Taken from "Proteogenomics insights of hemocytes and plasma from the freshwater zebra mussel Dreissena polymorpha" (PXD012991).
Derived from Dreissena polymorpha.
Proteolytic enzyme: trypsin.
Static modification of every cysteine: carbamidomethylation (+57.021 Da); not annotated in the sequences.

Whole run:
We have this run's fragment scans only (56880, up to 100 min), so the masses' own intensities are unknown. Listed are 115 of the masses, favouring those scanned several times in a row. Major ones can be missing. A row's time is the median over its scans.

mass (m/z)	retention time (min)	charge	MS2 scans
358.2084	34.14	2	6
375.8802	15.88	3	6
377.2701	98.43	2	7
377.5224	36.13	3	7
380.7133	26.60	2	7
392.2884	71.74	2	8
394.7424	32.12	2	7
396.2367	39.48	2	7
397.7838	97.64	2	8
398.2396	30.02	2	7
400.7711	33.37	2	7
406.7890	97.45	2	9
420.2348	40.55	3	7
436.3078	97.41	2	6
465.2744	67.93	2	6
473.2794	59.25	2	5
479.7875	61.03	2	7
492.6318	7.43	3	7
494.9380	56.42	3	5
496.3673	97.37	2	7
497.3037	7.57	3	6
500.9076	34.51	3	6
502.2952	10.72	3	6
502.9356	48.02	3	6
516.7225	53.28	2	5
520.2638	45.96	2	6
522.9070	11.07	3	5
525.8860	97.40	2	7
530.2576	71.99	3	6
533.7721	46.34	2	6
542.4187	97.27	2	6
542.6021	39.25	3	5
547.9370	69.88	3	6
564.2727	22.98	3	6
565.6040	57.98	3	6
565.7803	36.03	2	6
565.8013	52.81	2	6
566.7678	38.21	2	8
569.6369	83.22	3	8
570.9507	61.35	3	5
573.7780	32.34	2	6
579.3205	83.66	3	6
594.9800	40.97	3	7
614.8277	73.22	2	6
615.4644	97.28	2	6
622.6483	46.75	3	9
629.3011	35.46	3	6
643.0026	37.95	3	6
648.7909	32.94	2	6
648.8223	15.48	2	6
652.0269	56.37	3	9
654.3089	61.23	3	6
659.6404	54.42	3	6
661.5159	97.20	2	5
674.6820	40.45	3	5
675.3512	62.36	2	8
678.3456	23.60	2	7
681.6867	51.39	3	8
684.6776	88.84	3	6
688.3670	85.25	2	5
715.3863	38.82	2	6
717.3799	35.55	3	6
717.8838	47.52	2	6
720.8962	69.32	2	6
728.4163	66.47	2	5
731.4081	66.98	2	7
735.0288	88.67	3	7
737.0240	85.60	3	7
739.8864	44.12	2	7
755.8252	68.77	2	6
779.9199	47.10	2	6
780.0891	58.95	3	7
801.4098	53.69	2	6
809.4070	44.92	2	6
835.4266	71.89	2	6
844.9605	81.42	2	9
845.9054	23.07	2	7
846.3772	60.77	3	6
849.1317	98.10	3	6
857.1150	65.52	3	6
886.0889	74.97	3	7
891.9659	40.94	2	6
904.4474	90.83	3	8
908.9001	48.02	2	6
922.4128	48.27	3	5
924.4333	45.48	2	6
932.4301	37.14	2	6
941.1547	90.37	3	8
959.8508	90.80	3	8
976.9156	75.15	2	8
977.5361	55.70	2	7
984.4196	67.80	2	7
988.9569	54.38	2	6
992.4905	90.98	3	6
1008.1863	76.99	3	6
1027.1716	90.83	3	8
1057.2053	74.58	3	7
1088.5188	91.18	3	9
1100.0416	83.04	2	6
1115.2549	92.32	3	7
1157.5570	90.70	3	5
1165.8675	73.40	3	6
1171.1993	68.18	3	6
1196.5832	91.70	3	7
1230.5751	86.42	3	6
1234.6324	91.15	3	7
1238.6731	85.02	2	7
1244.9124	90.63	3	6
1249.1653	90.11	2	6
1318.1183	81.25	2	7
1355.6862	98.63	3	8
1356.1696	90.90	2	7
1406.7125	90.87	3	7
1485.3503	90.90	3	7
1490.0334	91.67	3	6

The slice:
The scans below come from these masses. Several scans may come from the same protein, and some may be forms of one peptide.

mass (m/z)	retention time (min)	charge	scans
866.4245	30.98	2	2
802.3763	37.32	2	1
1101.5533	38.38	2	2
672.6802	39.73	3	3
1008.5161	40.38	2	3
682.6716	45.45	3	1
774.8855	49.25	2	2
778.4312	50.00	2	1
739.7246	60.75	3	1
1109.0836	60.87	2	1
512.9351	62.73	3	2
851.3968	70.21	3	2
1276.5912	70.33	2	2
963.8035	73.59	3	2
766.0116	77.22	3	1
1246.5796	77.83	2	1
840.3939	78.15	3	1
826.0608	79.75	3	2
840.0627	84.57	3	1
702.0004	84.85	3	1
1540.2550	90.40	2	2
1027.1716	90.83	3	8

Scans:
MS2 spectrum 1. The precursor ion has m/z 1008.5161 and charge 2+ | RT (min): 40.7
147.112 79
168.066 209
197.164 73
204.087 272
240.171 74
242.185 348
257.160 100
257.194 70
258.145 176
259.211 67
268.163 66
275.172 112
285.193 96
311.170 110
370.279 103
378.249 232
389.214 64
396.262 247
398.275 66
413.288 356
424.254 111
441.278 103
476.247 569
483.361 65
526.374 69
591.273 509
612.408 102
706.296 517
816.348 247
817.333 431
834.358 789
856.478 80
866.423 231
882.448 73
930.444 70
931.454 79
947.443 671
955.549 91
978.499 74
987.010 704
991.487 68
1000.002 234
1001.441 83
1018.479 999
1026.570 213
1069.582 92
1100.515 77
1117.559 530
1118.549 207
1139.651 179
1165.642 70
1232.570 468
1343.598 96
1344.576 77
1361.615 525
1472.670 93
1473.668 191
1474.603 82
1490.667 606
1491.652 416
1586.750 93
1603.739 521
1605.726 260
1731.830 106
Call: IK(carb)KLEEDVAIQDDSNQK (0.70); else (carb)-IKKLEEDVAIQDDSNQK (0.10); else IKK(carb)LEEDVAIQDDSNQK (0.05)
Source protein: Myosin motor domain-containing protein (DPMN_026642, A0A9D4RDQ0)
Marked peaks (first sequence): 147.11 -> y1, 275.17 -> y2, 389.21 -> y3, 476.25 -> y4, 591.27 -> y5, 706.30 -> y6, 834.36 -> y7, 947.44 -> y8, 1018.48 -> y9, 1117.56 -> y10, 1232.57 -> y11, 1361.62 -> y12, 1490.67 -> y13, 1603.74 -> y14, 1731.83 -> y15, 866.42 -> y15++, 285.19 -> b2, 413.29 -> b3, 526.37 -> b4, 1069.58 -> b9, 257.16 -> y2-H2O, 258.15 -> y2-NH3, 816.35 -> y7-H2O, 817.33 -> y7-NH3, 1001.44 -> y9-NH3, 1100.52 -> y10-NH3, 1343.60 -> y12-H2O, 1344.58 -> y12-NH3, 1472.67 -> y13-H2O, 268.16 -> b2-NH3, 396.26 -> b3-NH3, 882.45 -> b7-NH3, 1165.64 -> b10-NH3, 257.19 -> a2, 1000.00 -> precursor-NH3++, 242.19 -> internal KL

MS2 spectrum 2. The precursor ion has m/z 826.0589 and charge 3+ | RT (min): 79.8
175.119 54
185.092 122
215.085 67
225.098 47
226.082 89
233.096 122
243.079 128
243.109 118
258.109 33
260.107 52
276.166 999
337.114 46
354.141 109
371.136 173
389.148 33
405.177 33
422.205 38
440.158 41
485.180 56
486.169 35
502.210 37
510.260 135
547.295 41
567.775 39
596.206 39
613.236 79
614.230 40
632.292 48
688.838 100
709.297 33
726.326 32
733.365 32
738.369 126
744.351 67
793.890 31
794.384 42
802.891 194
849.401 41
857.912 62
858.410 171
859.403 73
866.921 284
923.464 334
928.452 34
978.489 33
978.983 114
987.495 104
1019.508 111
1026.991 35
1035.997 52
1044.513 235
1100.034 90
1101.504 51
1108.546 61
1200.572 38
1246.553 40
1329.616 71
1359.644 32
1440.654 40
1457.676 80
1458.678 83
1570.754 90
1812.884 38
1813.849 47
Call: EMQNQLQEVLEDLETERDTR (0.99)
Source protein: Myosin motor domain-containing protein (DPMN_026642, A0A9D4RDQ0)
Marked peaks: 175.12 -> y1, 276.17 -> y2, 547.30 -> y4, 1019.51 -> y8, 510.26 -> y8++, 567.78 -> y9++, 632.29 -> y10++, 688.84 -> y11++, 738.37 -> y12++, 802.89 -> y13++, 866.92 -> y14++, 923.46 -> y15++, 987.50 -> y16++, 1044.51 -> y17++, 1108.55 -> y18++, 389.15 -> b3, 1570.75 -> b13, 1246.55 -> y10-NH3, 1359.64 -> y11-NH3, 793.89 -> y13-H2O++, 794.38 -> y13-NH3++, 857.91 -> y14-H2O++, 858.41 -> y14-NH3++, 978.49 -> y16-H2O++, 978.98 -> y16-NH3++, 1036.00 -> y17-NH3++, 1100.03 -> y18-NH3++, 243.08 -> b2-H2O, 371.14 -> b3-H2O, 485.18 -> b4-H2O, 486.17 -> b4-NH3, 613.24 -> b5-H2O, 614.23 -> b5-NH3, 726.33 -> b6-H2O, 233.10 -> a2, 243.11 -> internal QN, 258.11 -> internal QE, 260.11 -> internal MQ, 502.21 -> internal MQNQ

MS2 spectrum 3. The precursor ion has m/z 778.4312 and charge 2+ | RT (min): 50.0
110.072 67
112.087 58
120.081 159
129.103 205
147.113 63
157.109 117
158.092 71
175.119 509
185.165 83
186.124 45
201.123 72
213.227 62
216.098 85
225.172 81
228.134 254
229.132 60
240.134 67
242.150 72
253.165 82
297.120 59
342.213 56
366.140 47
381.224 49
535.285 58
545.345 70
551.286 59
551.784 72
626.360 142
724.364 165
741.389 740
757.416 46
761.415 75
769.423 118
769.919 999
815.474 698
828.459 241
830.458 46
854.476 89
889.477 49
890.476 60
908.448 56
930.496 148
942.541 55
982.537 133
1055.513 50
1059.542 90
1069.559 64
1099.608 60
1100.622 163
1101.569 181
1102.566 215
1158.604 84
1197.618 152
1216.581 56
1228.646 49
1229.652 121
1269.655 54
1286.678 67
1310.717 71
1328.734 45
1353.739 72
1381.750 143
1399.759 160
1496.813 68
Call: RLQVEDLQSQLAR (0.99)
Source protein: Myosin motor domain-containing protein (DPMN_026642, A0A9D4RDQ0)
Marked peaks: 175.12 -> y1, 815.47 -> y7, 930.50 -> y8, 1059.54 -> y9, 1158.60 -> y10, 1286.68 -> y11, 1399.76 -> y12, 626.36 -> b5, 741.39 -> b6, 854.48 -> b7, 982.54 -> b8, 1069.56 -> b9, 535.29 -> b9++, 1197.62 -> b10, 1310.72 -> b11, 1381.75 -> b12, 157.11 -> y1-H2O, 158.09 -> y1-NH3, 229.13 -> y2-NH3, 342.21 -> y3-NH3, 1269.66 -> y11-NH3, 253.17 -> b2-NH3, 381.22 -> b3-NH3, 724.36 -> b6-NH3, 769.42 -> precursor-H2O++, 769.92 -> precursor-NH3++, 216.10 -> internal QS, 242.15 -> internal LQ, 112.09 -> imm. R-NH3
Looks chimeric with: LNVEGTLPADLKER (2+), giving 228.13 -> b2, 545.35 -> y4, 828.46 -> y7, 1099.61 -> y10, 1228.65 -> y11

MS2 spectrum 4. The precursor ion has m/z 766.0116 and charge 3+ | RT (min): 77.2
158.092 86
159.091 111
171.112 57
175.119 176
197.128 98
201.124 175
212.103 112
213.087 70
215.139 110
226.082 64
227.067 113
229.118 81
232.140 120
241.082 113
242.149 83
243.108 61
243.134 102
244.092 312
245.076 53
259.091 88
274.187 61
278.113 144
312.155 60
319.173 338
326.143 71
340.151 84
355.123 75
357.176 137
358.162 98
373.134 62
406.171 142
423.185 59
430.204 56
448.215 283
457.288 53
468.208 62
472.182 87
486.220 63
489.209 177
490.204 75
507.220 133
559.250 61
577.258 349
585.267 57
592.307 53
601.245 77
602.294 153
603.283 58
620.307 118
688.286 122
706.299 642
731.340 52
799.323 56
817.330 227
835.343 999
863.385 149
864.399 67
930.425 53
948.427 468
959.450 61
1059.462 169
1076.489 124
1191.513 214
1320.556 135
Call: YNQTIQDLEDQLEEEESGR (0.99)
Source protein: Myosin motor domain-containing protein (DPMN_026642, A0A9D4RDQ0)
Marked peaks: 175.12 -> y1, 232.14 -> y2, 319.17 -> y3, 448.22 -> y4, 577.26 -> y5, 706.30 -> y6, 835.34 -> y7, 948.43 -> y8, 1076.49 -> y9, 1191.51 -> y10, 1320.56 -> y11, 278.11 -> b2, 406.17 -> b3, 507.22 -> b4, 620.31 -> b5, 863.39 -> b7, 158.09 -> y1-NH3, 430.20 -> y4-H2O, 559.25 -> y5-H2O, 688.29 -> y6-H2O, 817.33 -> y7-H2O, 930.43 -> y8-H2O, 1059.46 -> y9-NH3, 489.21 -> b4-H2O, 602.29 -> b5-H2O, 603.28 -> b5-NH3, 731.34 -> b6-NH3, 959.45 -> b8-NH3, 592.31 -> a5, 197.13 -> internal TI-H2O, 201.12 -> internal DL-CO, 215.14 -> internal TI, 227.07 -> internal ED-H2O, 229.12 -> internal DL, 241.08 -> internal EE-H2O, 242.15 -> internal IQ, 243.11 -> internal NQ, 243.13 -> internal LE, 244.09 -> internal QD, 245.08 -> internal ED, 259.09 -> internal EE, 340.15 -> internal DLE-H2O, 355.12 -> internal EDQ-H2O, 357.18 -> internal IQD, 358.16 -> internal DLE, 373.13 -> internal EDQ, 486.22 -> internal QDLE

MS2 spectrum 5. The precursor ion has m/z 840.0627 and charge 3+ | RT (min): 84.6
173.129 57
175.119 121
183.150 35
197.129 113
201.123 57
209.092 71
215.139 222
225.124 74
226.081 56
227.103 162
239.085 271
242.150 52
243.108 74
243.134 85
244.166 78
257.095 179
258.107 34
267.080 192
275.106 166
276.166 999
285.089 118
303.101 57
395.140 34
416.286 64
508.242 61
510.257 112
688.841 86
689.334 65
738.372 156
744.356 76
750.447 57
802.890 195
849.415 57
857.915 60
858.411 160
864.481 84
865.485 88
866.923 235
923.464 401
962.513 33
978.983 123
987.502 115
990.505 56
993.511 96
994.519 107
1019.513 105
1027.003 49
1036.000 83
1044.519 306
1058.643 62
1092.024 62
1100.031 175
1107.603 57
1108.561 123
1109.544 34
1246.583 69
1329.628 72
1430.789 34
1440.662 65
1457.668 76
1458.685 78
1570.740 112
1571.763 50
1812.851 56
Against scan 2, the neutral mass is about 42.01 Da heavier. The peaks in common include that scan's y11++, y12++, y13++, y14++, y15++, y16++, y17++ and y18++.
Call: (ac)-EMQNQLQEVLEDLETERDTR (0.80)
Source protein: Myosin motor domain-containing protein (DPMN_026642, A0A9D4RDQ0), if the peptide is right
Marked peaks: 175.12 -> y1, 276.17 -> y2, 1019.51 -> y8, 510.26 -> y8++, 688.84 -> y11++, 738.37 -> y12++, 802.89 -> y13++, 866.92 -> y14++, 923.46 -> y15++, 987.50 -> y16++, 1044.52 -> y17++, 1108.56 -> y18++, 303.10 -> b2, 1458.69 -> y12-NH3, 857.92 -> y14-H2O++, 858.41 -> y14-NH3++, 978.98 -> y16-NH3++, 1036.00 -> y17-NH3++, 1100.03 -> y18-NH3++, 285.09 -> b2-H2O, 275.11 -> a2, 215.14 -> internal LE-CO, 225.12 -> internal LE-H2O, 242.15 -> internal QL, 243.11 -> internal QN, 243.13 -> internal LE, 258.11 -> internal QE

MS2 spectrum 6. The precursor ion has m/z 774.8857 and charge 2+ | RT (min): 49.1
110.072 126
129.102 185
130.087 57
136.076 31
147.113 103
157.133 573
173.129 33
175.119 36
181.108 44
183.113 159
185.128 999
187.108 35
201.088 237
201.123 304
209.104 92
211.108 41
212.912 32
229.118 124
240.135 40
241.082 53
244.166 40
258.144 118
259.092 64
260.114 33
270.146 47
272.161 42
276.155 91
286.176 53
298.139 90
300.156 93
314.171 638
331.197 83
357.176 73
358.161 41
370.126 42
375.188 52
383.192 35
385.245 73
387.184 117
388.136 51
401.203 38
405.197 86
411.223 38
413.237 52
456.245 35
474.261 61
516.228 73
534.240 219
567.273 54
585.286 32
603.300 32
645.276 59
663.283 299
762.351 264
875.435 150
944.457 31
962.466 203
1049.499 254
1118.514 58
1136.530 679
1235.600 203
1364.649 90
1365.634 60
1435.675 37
Call: LAEVSSSLVEEEEK (0.99)
Source protein: Myosin motor domain-containing protein (DPMN_026642, A0A9D4RDQ0)
Marked peaks: 147.11 -> y1, 276.16 -> y2, 405.20 -> y3, 534.24 -> y4, 663.28 -> y5, 762.35 -> y6, 875.44 -> y7, 962.47 -> y8, 1049.50 -> y9, 1136.53 -> y10, 1235.60 -> y11, 1364.65 -> y12, 1435.68 -> y13, 185.13 -> b2, 314.17 -> b3, 413.24 -> b4, 129.10 -> y1-H2O, 130.09 -> y1-NH3, 258.14 -> y2-H2O, 387.18 -> y3-H2O, 516.23 -> y4-H2O, 645.28 -> y5-H2O, 944.46 -> y8-H2O, 1118.51 -> y10-H2O, 157.13 -> a2, 286.18 -> a3, 385.25 -> a4, 173.13 -> internal SL-CO, 183.11 -> internal SL-H2O, 187.11 -> internal VS, 201.09 -> internal AE, 201.12 -> internal SL, 211.11 -> internal EV-H2O, 229.12 -> internal EV, 241.08 -> internal EE-H2O, 259.09 -> internal EE, 300.16 -> internal AEV, 358.16 -> internal VEE, 370.13 -> internal EEE-H2O, 375.19 -> internal SSSL, 388.14 -> internal EEE

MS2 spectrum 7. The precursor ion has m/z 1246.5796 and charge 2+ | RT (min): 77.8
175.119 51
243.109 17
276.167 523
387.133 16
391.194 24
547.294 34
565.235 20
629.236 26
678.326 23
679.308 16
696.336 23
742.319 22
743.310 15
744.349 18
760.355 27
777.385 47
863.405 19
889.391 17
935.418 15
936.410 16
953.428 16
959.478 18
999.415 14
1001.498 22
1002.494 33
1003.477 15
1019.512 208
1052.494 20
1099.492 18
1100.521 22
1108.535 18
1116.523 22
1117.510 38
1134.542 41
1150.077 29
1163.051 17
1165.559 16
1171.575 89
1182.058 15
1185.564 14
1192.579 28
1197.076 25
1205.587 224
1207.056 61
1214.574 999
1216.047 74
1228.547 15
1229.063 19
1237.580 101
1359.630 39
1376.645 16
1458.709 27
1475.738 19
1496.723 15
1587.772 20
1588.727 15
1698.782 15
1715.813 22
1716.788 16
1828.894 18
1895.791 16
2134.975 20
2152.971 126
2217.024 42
Relative to scan 2, the neutral mass is about 15.99 Da heavier. The peaks in common include that scan's y1, y2, y4, y8 and y18++.
Call: EM(ox)QNQLQEVLEDLETERDTR (0.99)
Source protein: Myosin motor domain-containing protein (DPMN_026642, A0A9D4RDQ0)
Marked peaks: 175.12 -> y1, 276.17 -> y2, 391.19 -> y3, 547.29 -> y4, 777.39 -> y6, 1019.51 -> y8, 1134.54 -> y9, 1475.74 -> y12, 1108.54 -> y18++, 1182.06 -> y19++, 2217.02 -> b18, 760.36 -> y6-NH3, 889.39 -> y7-NH3, 1001.50 -> y8-H2O, 1002.49 -> y8-NH3, 1116.52 -> y9-H2O, 1117.51 -> y9-NH3, 1359.63 -> y11-NH3, 1458.71 -> y12-NH3, 1587.77 -> y13-NH3, 1828.89 -> y15-NH3, 387.13 -> b3-H2O, 629.24 -> b5-H2O, 696.34 -> b6-CH4SO, 742.32 -> b6-H2O, 743.31 -> b6-NH3, 953.43 -> b8-CH4SO, 999.42 -> b8-H2O, 1237.58 -> precursor-H2O++, 243.11 -> internal QN

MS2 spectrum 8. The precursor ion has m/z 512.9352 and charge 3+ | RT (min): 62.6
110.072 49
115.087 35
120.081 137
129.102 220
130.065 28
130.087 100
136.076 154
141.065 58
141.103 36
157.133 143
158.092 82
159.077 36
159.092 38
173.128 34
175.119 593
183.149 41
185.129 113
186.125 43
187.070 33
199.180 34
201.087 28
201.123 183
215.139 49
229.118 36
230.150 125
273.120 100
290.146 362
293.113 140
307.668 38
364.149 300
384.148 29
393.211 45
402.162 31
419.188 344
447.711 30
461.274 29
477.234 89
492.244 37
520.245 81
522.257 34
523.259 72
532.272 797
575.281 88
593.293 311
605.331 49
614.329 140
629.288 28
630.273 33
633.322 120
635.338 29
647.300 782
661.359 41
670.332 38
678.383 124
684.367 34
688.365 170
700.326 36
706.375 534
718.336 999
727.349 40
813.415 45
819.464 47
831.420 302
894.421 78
Call: TKYEAIIADLEDR (0.99)
Source protein: Myosin motor domain-containing protein (DPMN_026642, A0A9D4RDQ0)
Marked peaks: 175.12 -> y1, 290.15 -> y2, 419.19 -> y3, 532.27 -> y4, 647.30 -> y5, 718.34 -> y6, 831.42 -> y7, 230.15 -> b2, 393.21 -> b3, 522.26 -> b4, 593.29 -> b5, 706.38 -> b6, 819.46 -> b7, 158.09 -> y1-NH3, 273.12 -> y2-NH3, 402.16 -> y3-NH3, 629.29 -> y5-H2O, 630.27 -> y5-NH3, 700.33 -> y6-H2O, 813.42 -> y7-H2O, 575.28 -> b5-H2O, 688.37 -> b6-H2O, 678.38 -> a6, 157.13 -> internal AI-CO, 159.08 -> internal AD-CO, 185.13 -> internal AI, 187.07 -> internal AD, 201.09 -> internal EA, 201.12 -> internal DL-CO, 229.12 -> internal DL, 293.11 -> internal YE, 364.15 -> internal YEA, 477.23 -> internal YEAI, 492.24 -> internal KYEA, 136.08 -> imm. Y

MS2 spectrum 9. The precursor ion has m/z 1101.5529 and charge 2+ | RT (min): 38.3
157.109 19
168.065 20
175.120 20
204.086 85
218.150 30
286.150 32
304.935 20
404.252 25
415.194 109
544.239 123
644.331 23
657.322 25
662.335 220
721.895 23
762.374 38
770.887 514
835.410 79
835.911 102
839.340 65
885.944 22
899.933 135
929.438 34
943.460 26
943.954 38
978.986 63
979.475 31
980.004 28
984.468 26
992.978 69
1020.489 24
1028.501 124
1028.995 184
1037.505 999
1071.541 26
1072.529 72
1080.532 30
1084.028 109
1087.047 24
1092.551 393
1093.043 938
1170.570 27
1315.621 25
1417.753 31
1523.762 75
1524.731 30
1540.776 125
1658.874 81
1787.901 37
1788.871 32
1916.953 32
Call: REEEIQGSLQRVDEESVAK (0.99)
Source protein: Myosin motor domain-containing protein (DPMN_026642, A0A9D4RDQ0)
Marked peaks: 218.15 -> y2, 404.25 -> y4, 662.34 -> y6, 1417.75 -> y13, 1658.87 -> y15, 1787.90 -> y16, 1916.95 -> y17, 286.15 -> b2, 415.19 -> b3, 544.24 -> b4, 657.32 -> b5, 929.44 -> b8, 1170.57 -> b10, 1540.78 -> b13, 770.89 -> b13++, 835.41 -> b14++, 899.93 -> b15++, 943.46 -> b16++, 992.98 -> b17++, 1028.50 -> b18++, 644.33 -> y6-H2O, 885.94 -> y16-NH3++, 1523.76 -> b13-NH3, 762.37 -> b13-NH3++, 984.47 -> b17-NH3++, 1092.55 -> precursor-H2O++, 1093.04 -> precursor-NH3++, 835.91 -> b14++ iso1, 943.95 -> b16++ iso1, 1029.00 -> b18++ iso1

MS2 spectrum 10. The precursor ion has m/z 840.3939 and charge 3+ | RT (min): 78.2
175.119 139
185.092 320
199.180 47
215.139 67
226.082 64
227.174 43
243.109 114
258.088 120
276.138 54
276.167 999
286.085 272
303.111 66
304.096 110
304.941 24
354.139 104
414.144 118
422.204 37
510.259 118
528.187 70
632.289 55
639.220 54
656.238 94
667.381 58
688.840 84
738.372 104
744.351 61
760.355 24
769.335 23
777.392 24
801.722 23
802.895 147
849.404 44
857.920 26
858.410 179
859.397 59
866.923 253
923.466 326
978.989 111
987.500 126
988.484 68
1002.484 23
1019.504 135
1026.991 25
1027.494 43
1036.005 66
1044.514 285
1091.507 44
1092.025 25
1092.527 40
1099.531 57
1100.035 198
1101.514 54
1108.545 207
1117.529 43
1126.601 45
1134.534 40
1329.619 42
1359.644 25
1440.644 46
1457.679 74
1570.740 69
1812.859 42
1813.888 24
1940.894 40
Against scan 2, the neutral mass is about 43.01 Da heavier. Recurring here: scan 2's y11++, y12++, y13++, y14++, y15++, y16++, y17++ and y18++.
Call: (carb)-EMQNQLQEVLEDLETERDTR (0.75)
Source protein: Myosin motor domain-containing protein (DPMN_026642, A0A9D4RDQ0), if the peptide is right
Marked peaks: 175.12 -> y1, 276.17 -> y2, 777.39 -> y6, 1019.50 -> y8, 510.26 -> y8++, 1134.53 -> y9, 632.29 -> y10++, 688.84 -> y11++, 738.37 -> y12++, 802.90 -> y13++, 866.92 -> y14++, 923.47 -> y15++, 987.50 -> y16++, 1044.51 -> y17++, 1108.55 -> y18++, 304.10 -> b2, 760.36 -> y6-NH3, 1002.48 -> y8-NH3, 1359.64 -> y11-NH3, 857.92 -> y14-H2O++, 858.41 -> y14-NH3++, 978.99 -> y16-NH3++, 1036.01 -> y17-NH3++, 1099.53 -> y18-H2O++, 1100.04 -> y18-NH3++, 286.09 -> b2-H2O, 414.14 -> b3-H2O, 528.19 -> b4-H2O, 656.24 -> b5-H2O, 769.34 -> b6-H2O, 243.11 -> internal QN

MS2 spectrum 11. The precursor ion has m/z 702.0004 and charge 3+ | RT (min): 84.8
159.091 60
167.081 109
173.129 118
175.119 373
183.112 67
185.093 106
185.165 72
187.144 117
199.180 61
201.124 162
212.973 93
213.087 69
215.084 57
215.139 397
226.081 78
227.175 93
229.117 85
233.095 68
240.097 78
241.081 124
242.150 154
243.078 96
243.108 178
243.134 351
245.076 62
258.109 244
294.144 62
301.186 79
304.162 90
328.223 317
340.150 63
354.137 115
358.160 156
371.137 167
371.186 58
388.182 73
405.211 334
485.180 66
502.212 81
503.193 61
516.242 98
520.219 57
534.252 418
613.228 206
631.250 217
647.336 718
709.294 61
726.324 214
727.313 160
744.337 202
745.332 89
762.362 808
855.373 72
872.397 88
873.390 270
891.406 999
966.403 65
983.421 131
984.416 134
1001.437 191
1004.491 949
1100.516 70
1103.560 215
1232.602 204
Call: EMQNQLQEVLEDLETER (0.95)
Source protein: Myosin motor domain-containing protein (DPMN_026642, A0A9D4RDQ0)
Marked peaks: 175.12 -> y1, 304.16 -> y2, 405.21 -> y3, 534.25 -> y4, 647.34 -> y5, 762.36 -> y6, 891.41 -> y7, 1004.49 -> y8, 1103.56 -> y9, 1232.60 -> y10, 503.19 -> b4, 631.25 -> b5, 744.34 -> b6, 872.40 -> b7, 1001.44 -> b8, 1100.52 -> b9, 388.18 -> y3-NH3, 516.24 -> y4-H2O, 745.33 -> y6-NH3, 873.39 -> y7-H2O, 243.08 -> b2-H2O, 371.14 -> b3-H2O, 485.18 -> b4-H2O, 726.32 -> b6-H2O, 727.31 -> b6-NH3, 855.37 -> b7-NH3, 983.42 -> b8-H2O, 984.42 -> b8-NH3, 233.10 -> a2, 201.12 -> internal EV-CO, 215.14 -> internal LE-CO, 229.12 -> internal EV, 240.10 -> internal QE-H2O, 242.15 -> internal QL, 243.11 -> internal QN, 243.13 -> internal LE, 245.08 -> internal ED, 258.11 -> internal QE, 340.15 -> internal LED-H2O, 358.16 -> internal LED, 502.21 -> internal MQNQ

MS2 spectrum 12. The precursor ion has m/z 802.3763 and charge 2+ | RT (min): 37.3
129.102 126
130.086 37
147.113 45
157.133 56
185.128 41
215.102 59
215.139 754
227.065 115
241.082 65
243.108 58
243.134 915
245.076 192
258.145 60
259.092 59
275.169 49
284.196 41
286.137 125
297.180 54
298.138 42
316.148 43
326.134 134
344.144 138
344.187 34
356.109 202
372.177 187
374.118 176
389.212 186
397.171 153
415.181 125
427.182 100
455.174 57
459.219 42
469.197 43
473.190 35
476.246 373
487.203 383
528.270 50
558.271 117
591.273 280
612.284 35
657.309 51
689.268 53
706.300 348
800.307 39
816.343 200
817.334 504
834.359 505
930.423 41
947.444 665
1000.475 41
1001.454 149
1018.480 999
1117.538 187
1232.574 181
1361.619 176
Call: LEEDVAIQDDSNQK (0.99)
Source protein: Myosin motor domain-containing protein (DPMN_026642, A0A9D4RDQ0)
Marked peaks: 147.11 -> y1, 275.17 -> y2, 389.21 -> y3, 476.25 -> y4, 591.27 -> y5, 706.30 -> y6, 834.36 -> y7, 947.44 -> y8, 1018.48 -> y9, 1117.54 -> y10, 1232.57 -> y11, 1361.62 -> y12, 243.13 -> b2, 372.18 -> b3, 487.20 -> b4, 657.31 -> b6, 129.10 -> y1-H2O, 130.09 -> y1-NH3, 258.15 -> y2-NH3, 459.22 -> y4-NH3, 689.27 -> y6-NH3, 816.34 -> y7-H2O, 817.33 -> y7-NH3, 930.42 -> y8-NH3, 1000.48 -> y9-H2O, 1001.45 -> y9-NH3, 469.20 -> b4-H2O, 215.14 -> a2, 157.13 -> internal AI-CO, 185.13 -> internal AI, 215.10 -> internal DV, 227.07 -> internal ED-H2O, 241.08 -> internal EE-H2O, 243.11 -> internal NQ, 245.08 -> internal ED, 259.09 -> internal EE, 284.20 -> internal VAI, 286.14 -> internal DVA, 326.13 -> internal EDV-H2O, 344.14 -> internal EDV, 356.11 -> internal EED-H2O, 374.12 -> internal EED, 415.18 -> internal EDVA, 473.19 -> internal EEDV

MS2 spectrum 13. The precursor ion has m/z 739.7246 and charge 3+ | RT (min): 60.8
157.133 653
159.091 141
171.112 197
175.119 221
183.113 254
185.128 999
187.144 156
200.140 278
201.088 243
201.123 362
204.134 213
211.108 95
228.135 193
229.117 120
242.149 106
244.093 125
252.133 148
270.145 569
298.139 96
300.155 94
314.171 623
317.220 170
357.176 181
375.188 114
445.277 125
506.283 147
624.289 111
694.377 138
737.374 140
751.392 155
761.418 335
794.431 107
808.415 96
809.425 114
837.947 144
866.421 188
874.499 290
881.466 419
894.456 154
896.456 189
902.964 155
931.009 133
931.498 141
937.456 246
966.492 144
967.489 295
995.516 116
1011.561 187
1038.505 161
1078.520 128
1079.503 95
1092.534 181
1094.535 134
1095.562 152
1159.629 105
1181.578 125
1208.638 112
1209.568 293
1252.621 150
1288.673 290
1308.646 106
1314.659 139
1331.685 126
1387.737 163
Call: (carb)-LAEVSSSLVEEEEKAKQLGK (0.50)
Source protein: Myosin motor domain-containing protein (DPMN_026642, A0A9D4RDQ0), if the peptide is right
Marked peaks: 204.13 -> y2, 317.22 -> y3, 445.28 -> y4, 1159.63 -> y10, 1288.67 -> y11, 1387.74 -> y12, 694.38 -> y12++, 794.43 -> y14++, 837.95 -> y15++, 881.47 -> y16++, 931.01 -> y17++, 995.52 -> y18++, 228.14 -> b2, 357.18 -> b3, 200.14 -> a2, 300.16 -> internal AEV, 375.19 -> internal SSSL

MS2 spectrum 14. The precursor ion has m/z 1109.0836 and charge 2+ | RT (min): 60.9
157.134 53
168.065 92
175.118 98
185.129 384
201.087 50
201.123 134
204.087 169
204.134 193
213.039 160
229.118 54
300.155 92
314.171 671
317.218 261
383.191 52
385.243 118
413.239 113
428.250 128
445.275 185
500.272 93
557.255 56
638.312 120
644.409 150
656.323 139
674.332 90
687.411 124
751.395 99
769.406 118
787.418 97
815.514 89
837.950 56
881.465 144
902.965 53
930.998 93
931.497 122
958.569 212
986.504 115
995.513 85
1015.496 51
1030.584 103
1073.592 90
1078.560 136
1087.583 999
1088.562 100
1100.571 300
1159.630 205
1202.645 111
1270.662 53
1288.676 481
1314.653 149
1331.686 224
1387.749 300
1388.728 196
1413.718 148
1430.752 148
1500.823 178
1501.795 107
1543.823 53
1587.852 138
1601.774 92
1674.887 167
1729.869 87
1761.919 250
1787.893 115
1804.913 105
Against scan 6, the neutral mass is about 668.40 Da heavier. Recurring here: that scan's b2, b3 and b4. Moved by the same mass: that scan's y1 to 815.51 (y7 here), y3 to 1073.59 (y9 here), y4 to 1202.65 (y10 here), y5 to 1331.69 (y11 here), y6 to 1430.75 (y12 here).
Call: LAEVSSSLVEEEEKAK(carb)QLGK (0.70); else LAEVSSSLVEEEEK(carb)AKQLGK (0.20)
Source protein: Myosin motor domain-containing protein (DPMN_026642, A0A9D4RDQ0)
Marked peaks (first sequence): 204.13 -> y2, 317.22 -> y3, 445.28 -> y4, 687.41 -> y6, 815.51 -> y7, 1073.59 -> y9, 1202.65 -> y10, 1331.69 -> y11, 1430.75 -> y12, 1543.82 -> y13, 1804.91 -> y16, 902.97 -> y16++, 185.13 -> b2, 314.17 -> b3, 413.24 -> b4, 500.27 -> b5, 674.33 -> b7, 787.42 -> b8, 1601.77 -> b15, 428.25 -> y4-NH3, 1314.65 -> y11-NH3, 1413.72 -> y12-NH3, 1787.89 -> y16-NH3, 656.32 -> b7-H2O, 769.41 -> b8-H2O, 157.13 -> a2, 385.24 -> a4, 1100.57 -> precursor-NH3++, 201.09 -> internal AE, 201.12 -> internal SL, 229.12 -> internal EV, 300.16 -> internal AEV

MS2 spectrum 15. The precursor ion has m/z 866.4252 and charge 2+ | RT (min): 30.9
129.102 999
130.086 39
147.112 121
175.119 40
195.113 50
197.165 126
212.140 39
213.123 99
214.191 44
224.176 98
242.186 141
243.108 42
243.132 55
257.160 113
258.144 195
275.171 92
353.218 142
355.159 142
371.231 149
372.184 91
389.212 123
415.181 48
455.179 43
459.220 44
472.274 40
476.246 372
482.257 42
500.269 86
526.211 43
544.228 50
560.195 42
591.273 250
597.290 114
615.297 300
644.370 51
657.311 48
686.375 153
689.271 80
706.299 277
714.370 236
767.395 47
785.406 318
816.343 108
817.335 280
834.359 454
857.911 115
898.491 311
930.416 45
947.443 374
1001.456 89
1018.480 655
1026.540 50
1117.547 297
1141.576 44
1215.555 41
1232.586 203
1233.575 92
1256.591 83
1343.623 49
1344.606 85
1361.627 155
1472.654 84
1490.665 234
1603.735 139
Relative to scan 12, the neutral mass is about 128.10 Da heavier. Shared peaks include that scan's y5, y6, y7, y8, y9, y10, y11 and y12. Shifted by that mass: that scan's b2 to 371.23 (b3 here), b3 to 500.27 (b4 here), b4 to 615.30 (b5 here), b6 to 785.41 (b7 here).
Call: KLEEDVAIQDDSNQK (0.99)
Source protein: Myosin motor domain-containing protein (DPMN_026642, A0A9D4RDQ0)
Marked peaks: 147.11 -> y1, 275.17 -> y2, 389.21 -> y3, 476.25 -> y4, 591.27 -> y5, 706.30 -> y6, 834.36 -> y7, 947.44 -> y8, 1018.48 -> y9, 1117.55 -> y10, 1232.59 -> y11, 1361.63 -> y12, 1490.67 -> y13, 1603.74 -> y14, 242.19 -> b2, 371.23 -> b3, 500.27 -> b4, 615.30 -> b5, 714.37 -> b6, 785.41 -> b7, 898.49 -> b8, 1026.54 -> b9, 1141.58 -> b10, 1256.59 -> b11, 1343.62 -> b12, 129.10 -> y1-H2O, 130.09 -> y1-NH3, 257.16 -> y2-H2O, 258.14 -> y2-NH3, 372.18 -> y3-NH3, 459.22 -> y4-NH3, 689.27 -> y6-NH3, 816.34 -> y7-H2O, 817.34 -> y7-NH3, 930.42 -> y8-NH3, 1001.46 -> y9-NH3, 1215.56 -> y11-NH3, 1344.61 -> y12-NH3, 1472.65 -> y13-H2O, 224.18 -> b2-H2O, 353.22 -> b3-H2O, 482.26 -> b4-H2O, 597.29 -> b5-H2O, 767.40 -> b7-H2O, 214.19 -> a2, 472.27 -> a4, 686.38 -> a6, 857.91 -> precursor-NH3++, 243.11 -> internal NQ, 243.13 -> internal LE, 415.18 -> internal EDVA

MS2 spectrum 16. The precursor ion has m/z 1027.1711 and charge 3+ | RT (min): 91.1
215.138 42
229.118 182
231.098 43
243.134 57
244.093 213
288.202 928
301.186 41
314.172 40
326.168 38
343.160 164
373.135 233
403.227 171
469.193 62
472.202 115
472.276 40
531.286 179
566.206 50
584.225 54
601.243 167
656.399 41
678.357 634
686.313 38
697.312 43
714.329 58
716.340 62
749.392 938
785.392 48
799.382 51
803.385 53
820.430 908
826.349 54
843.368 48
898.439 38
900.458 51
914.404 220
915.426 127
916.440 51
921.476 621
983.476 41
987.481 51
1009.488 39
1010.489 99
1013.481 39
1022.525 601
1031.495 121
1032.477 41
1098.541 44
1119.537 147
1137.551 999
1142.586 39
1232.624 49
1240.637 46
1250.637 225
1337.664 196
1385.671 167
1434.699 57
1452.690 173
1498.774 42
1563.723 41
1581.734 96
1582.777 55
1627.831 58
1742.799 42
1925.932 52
Call: DLNEELEALKTELEDSLDTTAAFQDLR (0.99)
Source protein: Myosin motor domain-containing protein (DPMN_026642, A0A9D4RDQ0)
Marked peaks: 288.20 -> y2, 403.23 -> y3, 531.29 -> y4, 678.36 -> y5, 749.39 -> y6, 820.43 -> y7, 921.48 -> y8, 1022.53 -> y9, 1137.55 -> y10, 1250.64 -> y11, 1337.66 -> y12, 1452.69 -> y13, 1581.73 -> y14, 229.12 -> b2, 343.16 -> b3, 472.20 -> b4, 601.24 -> b5, 714.33 -> b6, 843.37 -> b7, 914.40 -> b8, 1385.67 -> b12, 915.43 -> b16++, 1119.54 -> y10-H2O, 1232.62 -> y11-H2O, 1563.72 -> y14-H2O, 826.35 -> b7-NH3, 1009.49 -> b9-H2O, 1925.93 -> b17-NH3, 215.14 -> internal EL-CO, 231.10 -> internal TE, 243.13 -> internal EL, 244.09 -> internal NE, 314.17 -> internal LEA, 373.14 -> internal NEE, 472.28 -> internal LKTE

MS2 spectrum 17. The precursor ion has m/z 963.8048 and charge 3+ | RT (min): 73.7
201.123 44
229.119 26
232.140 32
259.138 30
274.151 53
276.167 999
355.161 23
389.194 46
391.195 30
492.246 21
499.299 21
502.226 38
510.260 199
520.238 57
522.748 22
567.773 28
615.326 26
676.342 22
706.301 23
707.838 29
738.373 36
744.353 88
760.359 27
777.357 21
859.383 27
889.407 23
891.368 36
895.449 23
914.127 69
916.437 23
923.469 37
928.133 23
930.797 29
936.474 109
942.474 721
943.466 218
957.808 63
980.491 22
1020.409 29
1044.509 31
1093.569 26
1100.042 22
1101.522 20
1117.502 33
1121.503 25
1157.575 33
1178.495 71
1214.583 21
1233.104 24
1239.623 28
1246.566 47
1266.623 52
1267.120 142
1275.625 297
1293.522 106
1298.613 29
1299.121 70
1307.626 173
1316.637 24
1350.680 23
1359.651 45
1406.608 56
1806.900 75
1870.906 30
Compared with scan 2, the neutral mass is about 413.24 Da heavier. Recurring here: that scan's y2, y8++, y9++, y12++ and y15++.
Call: QLREM(ox)QNQLQEVLEDLETERDTR (0.99)
Source protein: Myosin motor domain-containing protein (DPMN_026642, A0A9D4RDQ0)
Marked peaks: 276.17 -> y2, 391.20 -> y3, 274.15 -> y4++, 676.34 -> y5, 389.19 -> y6++, 510.26 -> y8++, 567.77 -> y9++, 738.37 -> y12++, 923.47 -> y15++, 1246.57 -> y20++, 916.44 -> b7, 522.75 -> b8++, 1157.58 -> b9, 707.84 -> b11++, 1870.91 -> b15, 1307.63 -> b21++, 259.14 -> y2-NH3, 760.36 -> y6-NH3, 889.41 -> y7-NH3, 1117.50 -> y9-NH3, 1359.65 -> y11-NH3, 1100.04 -> y18-NH3++, 1214.58 -> y20-CH4SO++, 980.49 -> b8-CH4SO, 1350.68 -> b11-CH4SO, 1806.90 -> b15-CH4SO, 1298.61 -> b21-H2O++, 1299.12 -> b21-NH3++, 942.47 -> precursor-CH4SO+++, 957.81 -> precursor-H2O+++, 201.12 -> internal EV-CO, 229.12 -> internal EV, 502.23 -> internal TERD

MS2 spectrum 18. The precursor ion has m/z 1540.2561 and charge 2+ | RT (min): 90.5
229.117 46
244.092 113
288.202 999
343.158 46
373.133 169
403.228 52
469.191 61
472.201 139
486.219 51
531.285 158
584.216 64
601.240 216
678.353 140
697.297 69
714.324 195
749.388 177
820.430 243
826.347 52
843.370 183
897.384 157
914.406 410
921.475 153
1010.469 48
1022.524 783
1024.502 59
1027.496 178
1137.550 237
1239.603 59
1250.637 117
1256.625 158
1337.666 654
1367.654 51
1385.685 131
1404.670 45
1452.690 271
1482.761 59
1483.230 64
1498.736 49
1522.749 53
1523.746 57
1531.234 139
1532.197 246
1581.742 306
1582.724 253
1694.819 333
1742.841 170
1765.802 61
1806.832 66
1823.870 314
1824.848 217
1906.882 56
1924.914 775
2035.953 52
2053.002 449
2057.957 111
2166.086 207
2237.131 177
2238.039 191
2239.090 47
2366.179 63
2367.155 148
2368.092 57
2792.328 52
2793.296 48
Same neutral mass as scan 16, in a different charge state. The peaks in common include that scan's y7, y8, y9, y10, y11, y12, y13 and y14.
Call: DLNEELEALKTELEDSLDTTAAFQDLR (0.99)
Source protein: Myosin motor domain-containing protein (DPMN_026642, A0A9D4RDQ0)
Marked peaks: 288.20 -> y2, 403.23 -> y3, 531.29 -> y4, 678.35 -> y5, 749.39 -> y6, 820.43 -> y7, 921.48 -> y8, 1022.52 -> y9, 1137.55 -> y10, 1250.64 -> y11, 1337.67 -> y12, 1452.69 -> y13, 1581.74 -> y14, 1694.82 -> y15, 1823.87 -> y16, 1924.91 -> y17, 2053.00 -> y18, 2166.09 -> y19, 2237.13 -> y20, 2366.18 -> y21, 1482.76 -> y26++, 229.12 -> b2, 343.16 -> b3, 472.20 -> b4, 601.24 -> b5, 714.32 -> b6, 843.37 -> b7, 914.41 -> b8, 1027.50 -> b9, 1256.63 -> b11, 1385.69 -> b12, 1498.74 -> b13, 1742.84 -> b15, 2057.96 -> b18, 2792.33 -> b25, 1806.83 -> y16-NH3, 1906.88 -> y17-H2O, 2035.95 -> y18-NH3, 584.22 -> b5-NH3, 697.30 -> b6-NH3, 826.35 -> b7-NH3, 897.38 -> b8-NH3, 1010.47 -> b9-NH3, 1239.60 -> b11-NH3, 1367.65 -> b12-H2O, 1531.23 -> precursor-H2O++, 244.09 -> internal NE, 373.13 -> internal NEE, 486.22 -> internal LNEE

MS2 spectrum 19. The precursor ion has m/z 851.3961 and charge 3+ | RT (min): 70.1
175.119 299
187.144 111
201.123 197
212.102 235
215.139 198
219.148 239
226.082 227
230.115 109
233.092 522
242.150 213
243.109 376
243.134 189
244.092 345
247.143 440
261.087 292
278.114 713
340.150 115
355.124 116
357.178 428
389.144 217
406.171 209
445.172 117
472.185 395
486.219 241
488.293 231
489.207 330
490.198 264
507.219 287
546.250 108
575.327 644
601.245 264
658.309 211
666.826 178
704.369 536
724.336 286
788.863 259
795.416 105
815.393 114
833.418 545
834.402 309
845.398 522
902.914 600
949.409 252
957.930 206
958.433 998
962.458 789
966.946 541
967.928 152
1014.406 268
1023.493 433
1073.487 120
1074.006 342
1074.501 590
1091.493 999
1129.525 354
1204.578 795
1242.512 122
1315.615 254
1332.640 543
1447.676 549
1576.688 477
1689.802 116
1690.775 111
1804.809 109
Compared with scan 4, this peptide measures about 256.15 Da heavier. Shared peaks include that scan's b2, b3 and b4. Shifted by that mass: that scan's y2 to 488.29 (y4 here), y3 to 575.33 (y5 here), y4 to 704.37 (y6 here), y5 to 833.42 (y7 here), y6 to 962.46 (y8 here).
Call: YNQTIQDLEDQLEEEESGRQK (0.99)
Source protein: Myosin motor domain-containing protein (DPMN_026642, A0A9D4RDQ0)
Marked peaks: 488.29 -> y4, 575.33 -> y5, 704.37 -> y6, 833.42 -> y7, 962.46 -> y8, 1091.49 -> y9, 546.25 -> y9++, 1204.58 -> y10, 1332.64 -> y11, 666.83 -> y11++, 1447.68 -> y12, 724.34 -> y12++, 1576.69 -> y13, 788.86 -> y13++, 1689.80 -> y14, 845.40 -> y14++, 1804.81 -> y15, 902.91 -> y15++, 966.95 -> y16++, 1023.49 -> y17++, 1074.01 -> y18++, 278.11 -> b2, 406.17 -> b3, 507.22 -> b4, 815.39 -> y7-H2O, 1073.49 -> y9-H2O, 1315.62 -> y11-NH3, 658.31 -> y11-NH3++, 957.93 -> y16-H2O++, 958.43 -> y16-NH3++, 1129.53 -> y19-NH3++, 261.09 -> b2-NH3, 389.14 -> b3-NH3, 489.21 -> b4-H2O, 490.20 -> b4-NH3, 187.14 -> internal TI-CO, 212.10 -> internal QT-H2O, 215.14 -> internal TI, 230.12 -> internal QT, 242.15 -> internal IQ, 243.11 -> internal NQ, 243.13 -> internal LE, 244.09 -> internal QD, 357.18 -> internal IQD, 486.22 -> internal QDLE, 1074.50 -> y18++ iso1

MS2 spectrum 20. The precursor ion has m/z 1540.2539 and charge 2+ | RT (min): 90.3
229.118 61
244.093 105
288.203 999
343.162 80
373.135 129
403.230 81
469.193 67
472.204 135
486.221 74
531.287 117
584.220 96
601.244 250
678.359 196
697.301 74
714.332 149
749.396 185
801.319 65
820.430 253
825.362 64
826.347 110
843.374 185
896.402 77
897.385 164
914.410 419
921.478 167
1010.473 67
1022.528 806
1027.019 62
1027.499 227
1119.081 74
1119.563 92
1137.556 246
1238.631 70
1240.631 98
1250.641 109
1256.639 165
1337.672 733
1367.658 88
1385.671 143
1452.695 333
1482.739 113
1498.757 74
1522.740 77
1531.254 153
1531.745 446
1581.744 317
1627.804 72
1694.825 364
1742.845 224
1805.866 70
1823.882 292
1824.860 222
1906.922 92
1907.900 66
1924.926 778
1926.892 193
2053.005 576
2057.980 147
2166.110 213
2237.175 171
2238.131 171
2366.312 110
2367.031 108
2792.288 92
Same neutral mass as scan 16, in a different charge state. The peaks in common include that scan's y7, y8, y9, y10, y11, y12, y13 and y14.
Call: DLNEELEALKTELEDSLDTTAAFQDLR (0.99)
Source protein: Myosin motor domain-containing protein (DPMN_026642, A0A9D4RDQ0)
Marked peaks: 288.20 -> y2, 403.23 -> y3, 531.29 -> y4, 678.36 -> y5, 749.40 -> y6, 820.43 -> y7, 921.48 -> y8, 1022.53 -> y9, 1137.56 -> y10, 1250.64 -> y11, 1337.67 -> y12, 1452.70 -> y13, 1581.74 -> y14, 1694.83 -> y15, 1823.88 -> y16, 1924.93 -> y17, 2053.01 -> y18, 1027.02 -> y18++, 2166.11 -> y19, 1119.08 -> y20++, 1482.74 -> y26++, 229.12 -> b2, 343.16 -> b3, 472.20 -> b4, 601.24 -> b5, 714.33 -> b6, 843.37 -> b7, 914.41 -> b8, 1027.50 -> b9, 1256.64 -> b11, 1385.67 -> b12, 1498.76 -> b13, 1627.80 -> b14, 1742.85 -> b15, 2057.98 -> b18, 2792.29 -> b25, 1805.87 -> y16-H2O, 1906.92 -> y17-H2O, 1907.90 -> y17-NH3, 584.22 -> b5-NH3, 697.30 -> b6-NH3, 825.36 -> b7-H2O, 826.35 -> b7-NH3, 896.40 -> b8-H2O, 897.39 -> b8-NH3, 1010.47 -> b9-NH3, 1238.63 -> b11-H2O, 1367.66 -> b12-H2O, 1531.25 -> precursor-H2O++, 1531.75 -> precursor-NH3++, 244.09 -> internal NE, 373.14 -> internal NEE, 486.22 -> internal LNEE

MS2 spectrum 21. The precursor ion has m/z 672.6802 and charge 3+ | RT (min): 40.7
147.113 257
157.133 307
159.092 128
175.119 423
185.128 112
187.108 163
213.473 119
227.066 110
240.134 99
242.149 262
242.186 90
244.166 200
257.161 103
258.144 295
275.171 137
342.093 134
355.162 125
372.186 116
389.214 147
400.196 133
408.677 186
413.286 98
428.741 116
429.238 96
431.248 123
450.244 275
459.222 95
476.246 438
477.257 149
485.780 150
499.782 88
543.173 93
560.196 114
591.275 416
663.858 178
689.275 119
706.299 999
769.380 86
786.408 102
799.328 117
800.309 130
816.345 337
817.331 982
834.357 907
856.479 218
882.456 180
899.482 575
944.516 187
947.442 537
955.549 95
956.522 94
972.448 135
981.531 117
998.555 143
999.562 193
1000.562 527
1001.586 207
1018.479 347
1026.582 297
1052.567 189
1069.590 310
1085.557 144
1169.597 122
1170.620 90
Compared with scan 15, this peptide measures about 284.18 Da heavier. The peaks in common include that scan's y2, y3, y4, y5, y6, y7, y8 and y9. Moved by the same mass: that scan's b5 to 899.48 (b7 here), b6 to 998.56 (b8 here), b7 to 1069.59 (b9 here).
Call: IKK(carb)LEEDVAIQDDSNQK (0.85)
Source protein: Myosin motor domain-containing protein (DPMN_026642, A0A9D4RDQ0)
Marked peaks: 147.11 -> y1, 275.17 -> y2, 389.21 -> y3, 476.25 -> y4, 591.28 -> y5, 706.30 -> y6, 834.36 -> y7, 947.44 -> y8, 1018.48 -> y9, 242.19 -> b2, 413.29 -> b3, 899.48 -> b7, 450.24 -> b7++, 998.56 -> b8, 499.78 -> b8++, 1069.59 -> b9, 257.16 -> y2-H2O, 258.14 -> y2-NH3, 372.19 -> y3-NH3, 459.22 -> y4-NH3, 689.28 -> y6-NH3, 816.35 -> y7-H2O, 817.33 -> y7-NH3, 408.68 -> y7-H2O++, 882.46 -> b7-NH3, 981.53 -> b8-NH3, 1052.57 -> b9-NH3, 157.13 -> internal AI-CO, 185.13 -> internal AI, 242.15 -> internal IQ

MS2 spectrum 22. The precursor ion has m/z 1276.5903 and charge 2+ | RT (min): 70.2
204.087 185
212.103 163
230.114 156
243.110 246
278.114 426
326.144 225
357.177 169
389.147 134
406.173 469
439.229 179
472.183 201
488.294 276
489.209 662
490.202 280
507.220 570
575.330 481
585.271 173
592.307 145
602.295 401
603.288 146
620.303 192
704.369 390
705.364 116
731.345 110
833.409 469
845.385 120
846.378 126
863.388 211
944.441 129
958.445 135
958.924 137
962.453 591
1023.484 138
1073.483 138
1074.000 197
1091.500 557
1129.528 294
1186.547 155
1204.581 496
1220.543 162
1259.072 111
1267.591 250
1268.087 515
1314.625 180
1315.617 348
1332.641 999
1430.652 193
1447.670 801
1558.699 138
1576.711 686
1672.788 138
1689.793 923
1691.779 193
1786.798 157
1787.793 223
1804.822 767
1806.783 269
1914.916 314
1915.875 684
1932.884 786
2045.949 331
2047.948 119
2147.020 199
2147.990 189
The same neutral mass as scan 19, in a different charge state and at about the same time. The peaks in common include scan 19's y10, y11, y12, y13, y14, y15, y17++ and y18++.
Call: YNQTIQDLEDQLEEEESGRQK (0.99)
Source protein: Myosin motor domain-containing protein (DPMN_026642, A0A9D4RDQ0)
Marked peaks: 488.29 -> y4, 575.33 -> y5, 704.37 -> y6, 833.41 -> y7, 962.45 -> y8, 1091.50 -> y9, 1204.58 -> y10, 1332.64 -> y11, 1447.67 -> y12, 1576.71 -> y13, 1689.79 -> y14, 1804.82 -> y15, 1932.88 -> y16, 2045.95 -> y17, 1023.48 -> y17++, 2147.02 -> y18, 1074.00 -> y18++, 278.11 -> b2, 406.17 -> b3, 507.22 -> b4, 620.30 -> b5, 863.39 -> b7, 1220.54 -> b10, 944.44 -> y8-H2O, 1073.48 -> y9-H2O, 1314.63 -> y11-H2O, 1315.62 -> y11-NH3, 1430.65 -> y12-NH3, 1558.70 -> y13-H2O, 1786.80 -> y15-H2O, 1787.79 -> y15-NH3, 1129.53 -> y19-NH3++, 389.15 -> b3-NH3, 489.21 -> b4-H2O, 602.30 -> b5-H2O, 592.31 -> a5, 1267.59 -> precursor-H2O++, 1268.09 -> precursor-NH3++, 212.10 -> internal QT-H2O, 230.11 -> internal QT, 243.11 -> internal NQ, 357.18 -> internal IQD

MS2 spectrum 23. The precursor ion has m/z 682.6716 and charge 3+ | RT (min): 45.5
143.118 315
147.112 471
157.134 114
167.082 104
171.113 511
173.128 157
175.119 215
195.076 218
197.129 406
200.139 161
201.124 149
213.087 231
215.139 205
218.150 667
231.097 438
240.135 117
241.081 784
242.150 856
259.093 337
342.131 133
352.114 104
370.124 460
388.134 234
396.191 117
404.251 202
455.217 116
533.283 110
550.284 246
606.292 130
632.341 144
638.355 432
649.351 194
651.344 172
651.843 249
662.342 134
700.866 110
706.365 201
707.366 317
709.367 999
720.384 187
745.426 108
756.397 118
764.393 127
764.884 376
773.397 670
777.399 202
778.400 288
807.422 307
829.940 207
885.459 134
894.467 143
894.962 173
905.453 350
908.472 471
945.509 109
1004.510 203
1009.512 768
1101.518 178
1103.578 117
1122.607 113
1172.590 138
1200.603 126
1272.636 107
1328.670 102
Relative to scan 9, the neutral mass is about 156.10 Da lighter. The peaks in common include that scan's y2, y4 and y6. Moved by the same mass: scan 9's b3 to 259.09 (b2 here), b4 to 388.13 (b3 here).
Call: EEEIQGSLQRVDEESVAK (0.99)
Source protein: Myosin motor domain-containing protein (DPMN_026642, A0A9D4RDQ0)
Marked peaks: 147.11 -> y1, 218.15 -> y2, 404.25 -> y4, 662.34 -> y6, 709.37 -> y13++, 773.40 -> y14++, 829.94 -> y15++, 894.47 -> y16++, 259.09 -> b2, 388.13 -> b3, 200.14 -> y2-H2O, 201.12 -> y2-NH3, 764.39 -> y14-H2O++, 764.88 -> y14-NH3++, 885.46 -> y16-H2O++, 241.08 -> b2-H2O, 370.12 -> b3-H2O, 231.10 -> a2, 894.96 -> y16++ iso1

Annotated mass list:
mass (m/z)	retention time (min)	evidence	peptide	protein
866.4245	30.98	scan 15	KLEEDVAIQDDSNQK	Myosin motor domain-containing protein (A0A9D4RDQ0)
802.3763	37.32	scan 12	LEEDVAIQDDSNQK	Myosin motor domain-containing protein (A0A9D4RDQ0)
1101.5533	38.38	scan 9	REEEIQGSLQRVDEESVAK	Myosin motor domain-containing protein (A0A9D4RDQ0)
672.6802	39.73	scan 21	IKK(carb)LEEDVAIQDDSNQK	Myosin motor domain-containing protein (A0A9D4RDQ0)
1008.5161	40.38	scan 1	IK(carb)KLEEDVAIQDDSNQK (site uncertain)	Myosin motor domain-containing protein (A0A9D4RDQ0)
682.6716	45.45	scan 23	EEEIQGSLQRVDEESVAK	Myosin motor domain-containing protein (A0A9D4RDQ0)
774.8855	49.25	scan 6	LAEVSSSLVEEEEK	Myosin motor domain-containing protein (A0A9D4RDQ0)
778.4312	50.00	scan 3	RLQVEDLQSQLAR	Myosin motor domain-containing protein (A0A9D4RDQ0)
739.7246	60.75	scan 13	(carb)-LAEVSSSLVEEEEKAKQLGK (only a guess)	Myosin motor domain-containing protein (A0A9D4RDQ0), if the peptide is right
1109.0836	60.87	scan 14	LAEVSSSLVEEEEKAK(carb)QLGK (site uncertain)	Myosin motor domain-containing protein (A0A9D4RDQ0)
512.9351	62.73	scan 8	TKYEAIIADLEDR	Myosin motor domain-containing protein (A0A9D4RDQ0)
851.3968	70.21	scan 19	YNQTIQDLEDQLEEEESGRQK	Myosin motor domain-containing protein (A0A9D4RDQ0)
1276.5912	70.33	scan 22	YNQTIQDLEDQLEEEESGRQK	Myosin motor domain-containing protein (A0A9D4RDQ0)
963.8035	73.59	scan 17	QLREM(ox)QNQLQEVLEDLETERDTR	Myosin motor domain-containing protein (A0A9D4RDQ0)
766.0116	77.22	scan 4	YNQTIQDLEDQLEEEESGR	Myosin motor domain-containing protein (A0A9D4RDQ0)
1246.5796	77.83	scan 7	EM(ox)QNQLQEVLEDLETERDTR	Myosin motor domain-containing protein (A0A9D4RDQ0)
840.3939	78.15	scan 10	(carb)-EMQNQLQEVLEDLETERDTR (uncertain)	Myosin motor domain-containing protein (A0A9D4RDQ0), if the peptide is right
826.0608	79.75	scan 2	EMQNQLQEVLEDLETERDTR	Myosin motor domain-containing protein (A0A9D4RDQ0)
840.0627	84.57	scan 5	(ac)-EMQNQLQEVLEDLETERDTR (uncertain)	Myosin motor domain-containing protein (A0A9D4RDQ0), if the peptide is right
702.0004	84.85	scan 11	EMQNQLQEVLEDLETER	Myosin motor domain-containing protein (A0A9D4RDQ0)
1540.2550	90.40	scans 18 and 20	DLNEELEALKTELEDSLDTTAAFQDLR	Myosin motor domain-containing protein (A0A9D4RDQ0)
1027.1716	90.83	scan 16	DLNEELEALKTELEDSLDTTAAFQDLR	Myosin motor domain-containing protein (A0A9D4RDQ0)

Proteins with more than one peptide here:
- Scans 1, 2, 3, 4, 6, 7, 8, 9, 11, 12, 14, 15, 16, 17, 18, 19, 20, 21, 22 and 23: 15 peptides of Myosin motor domain-containing protein (DPMN_026642, A0A9D4RDQ0). These scans cover residues 841-861, 873-889, 901-920, 923-935, 968-999, 1005-1027 and 1036-1062 of its 1856 residues. Scans 5, 10 and 13 may belong here too.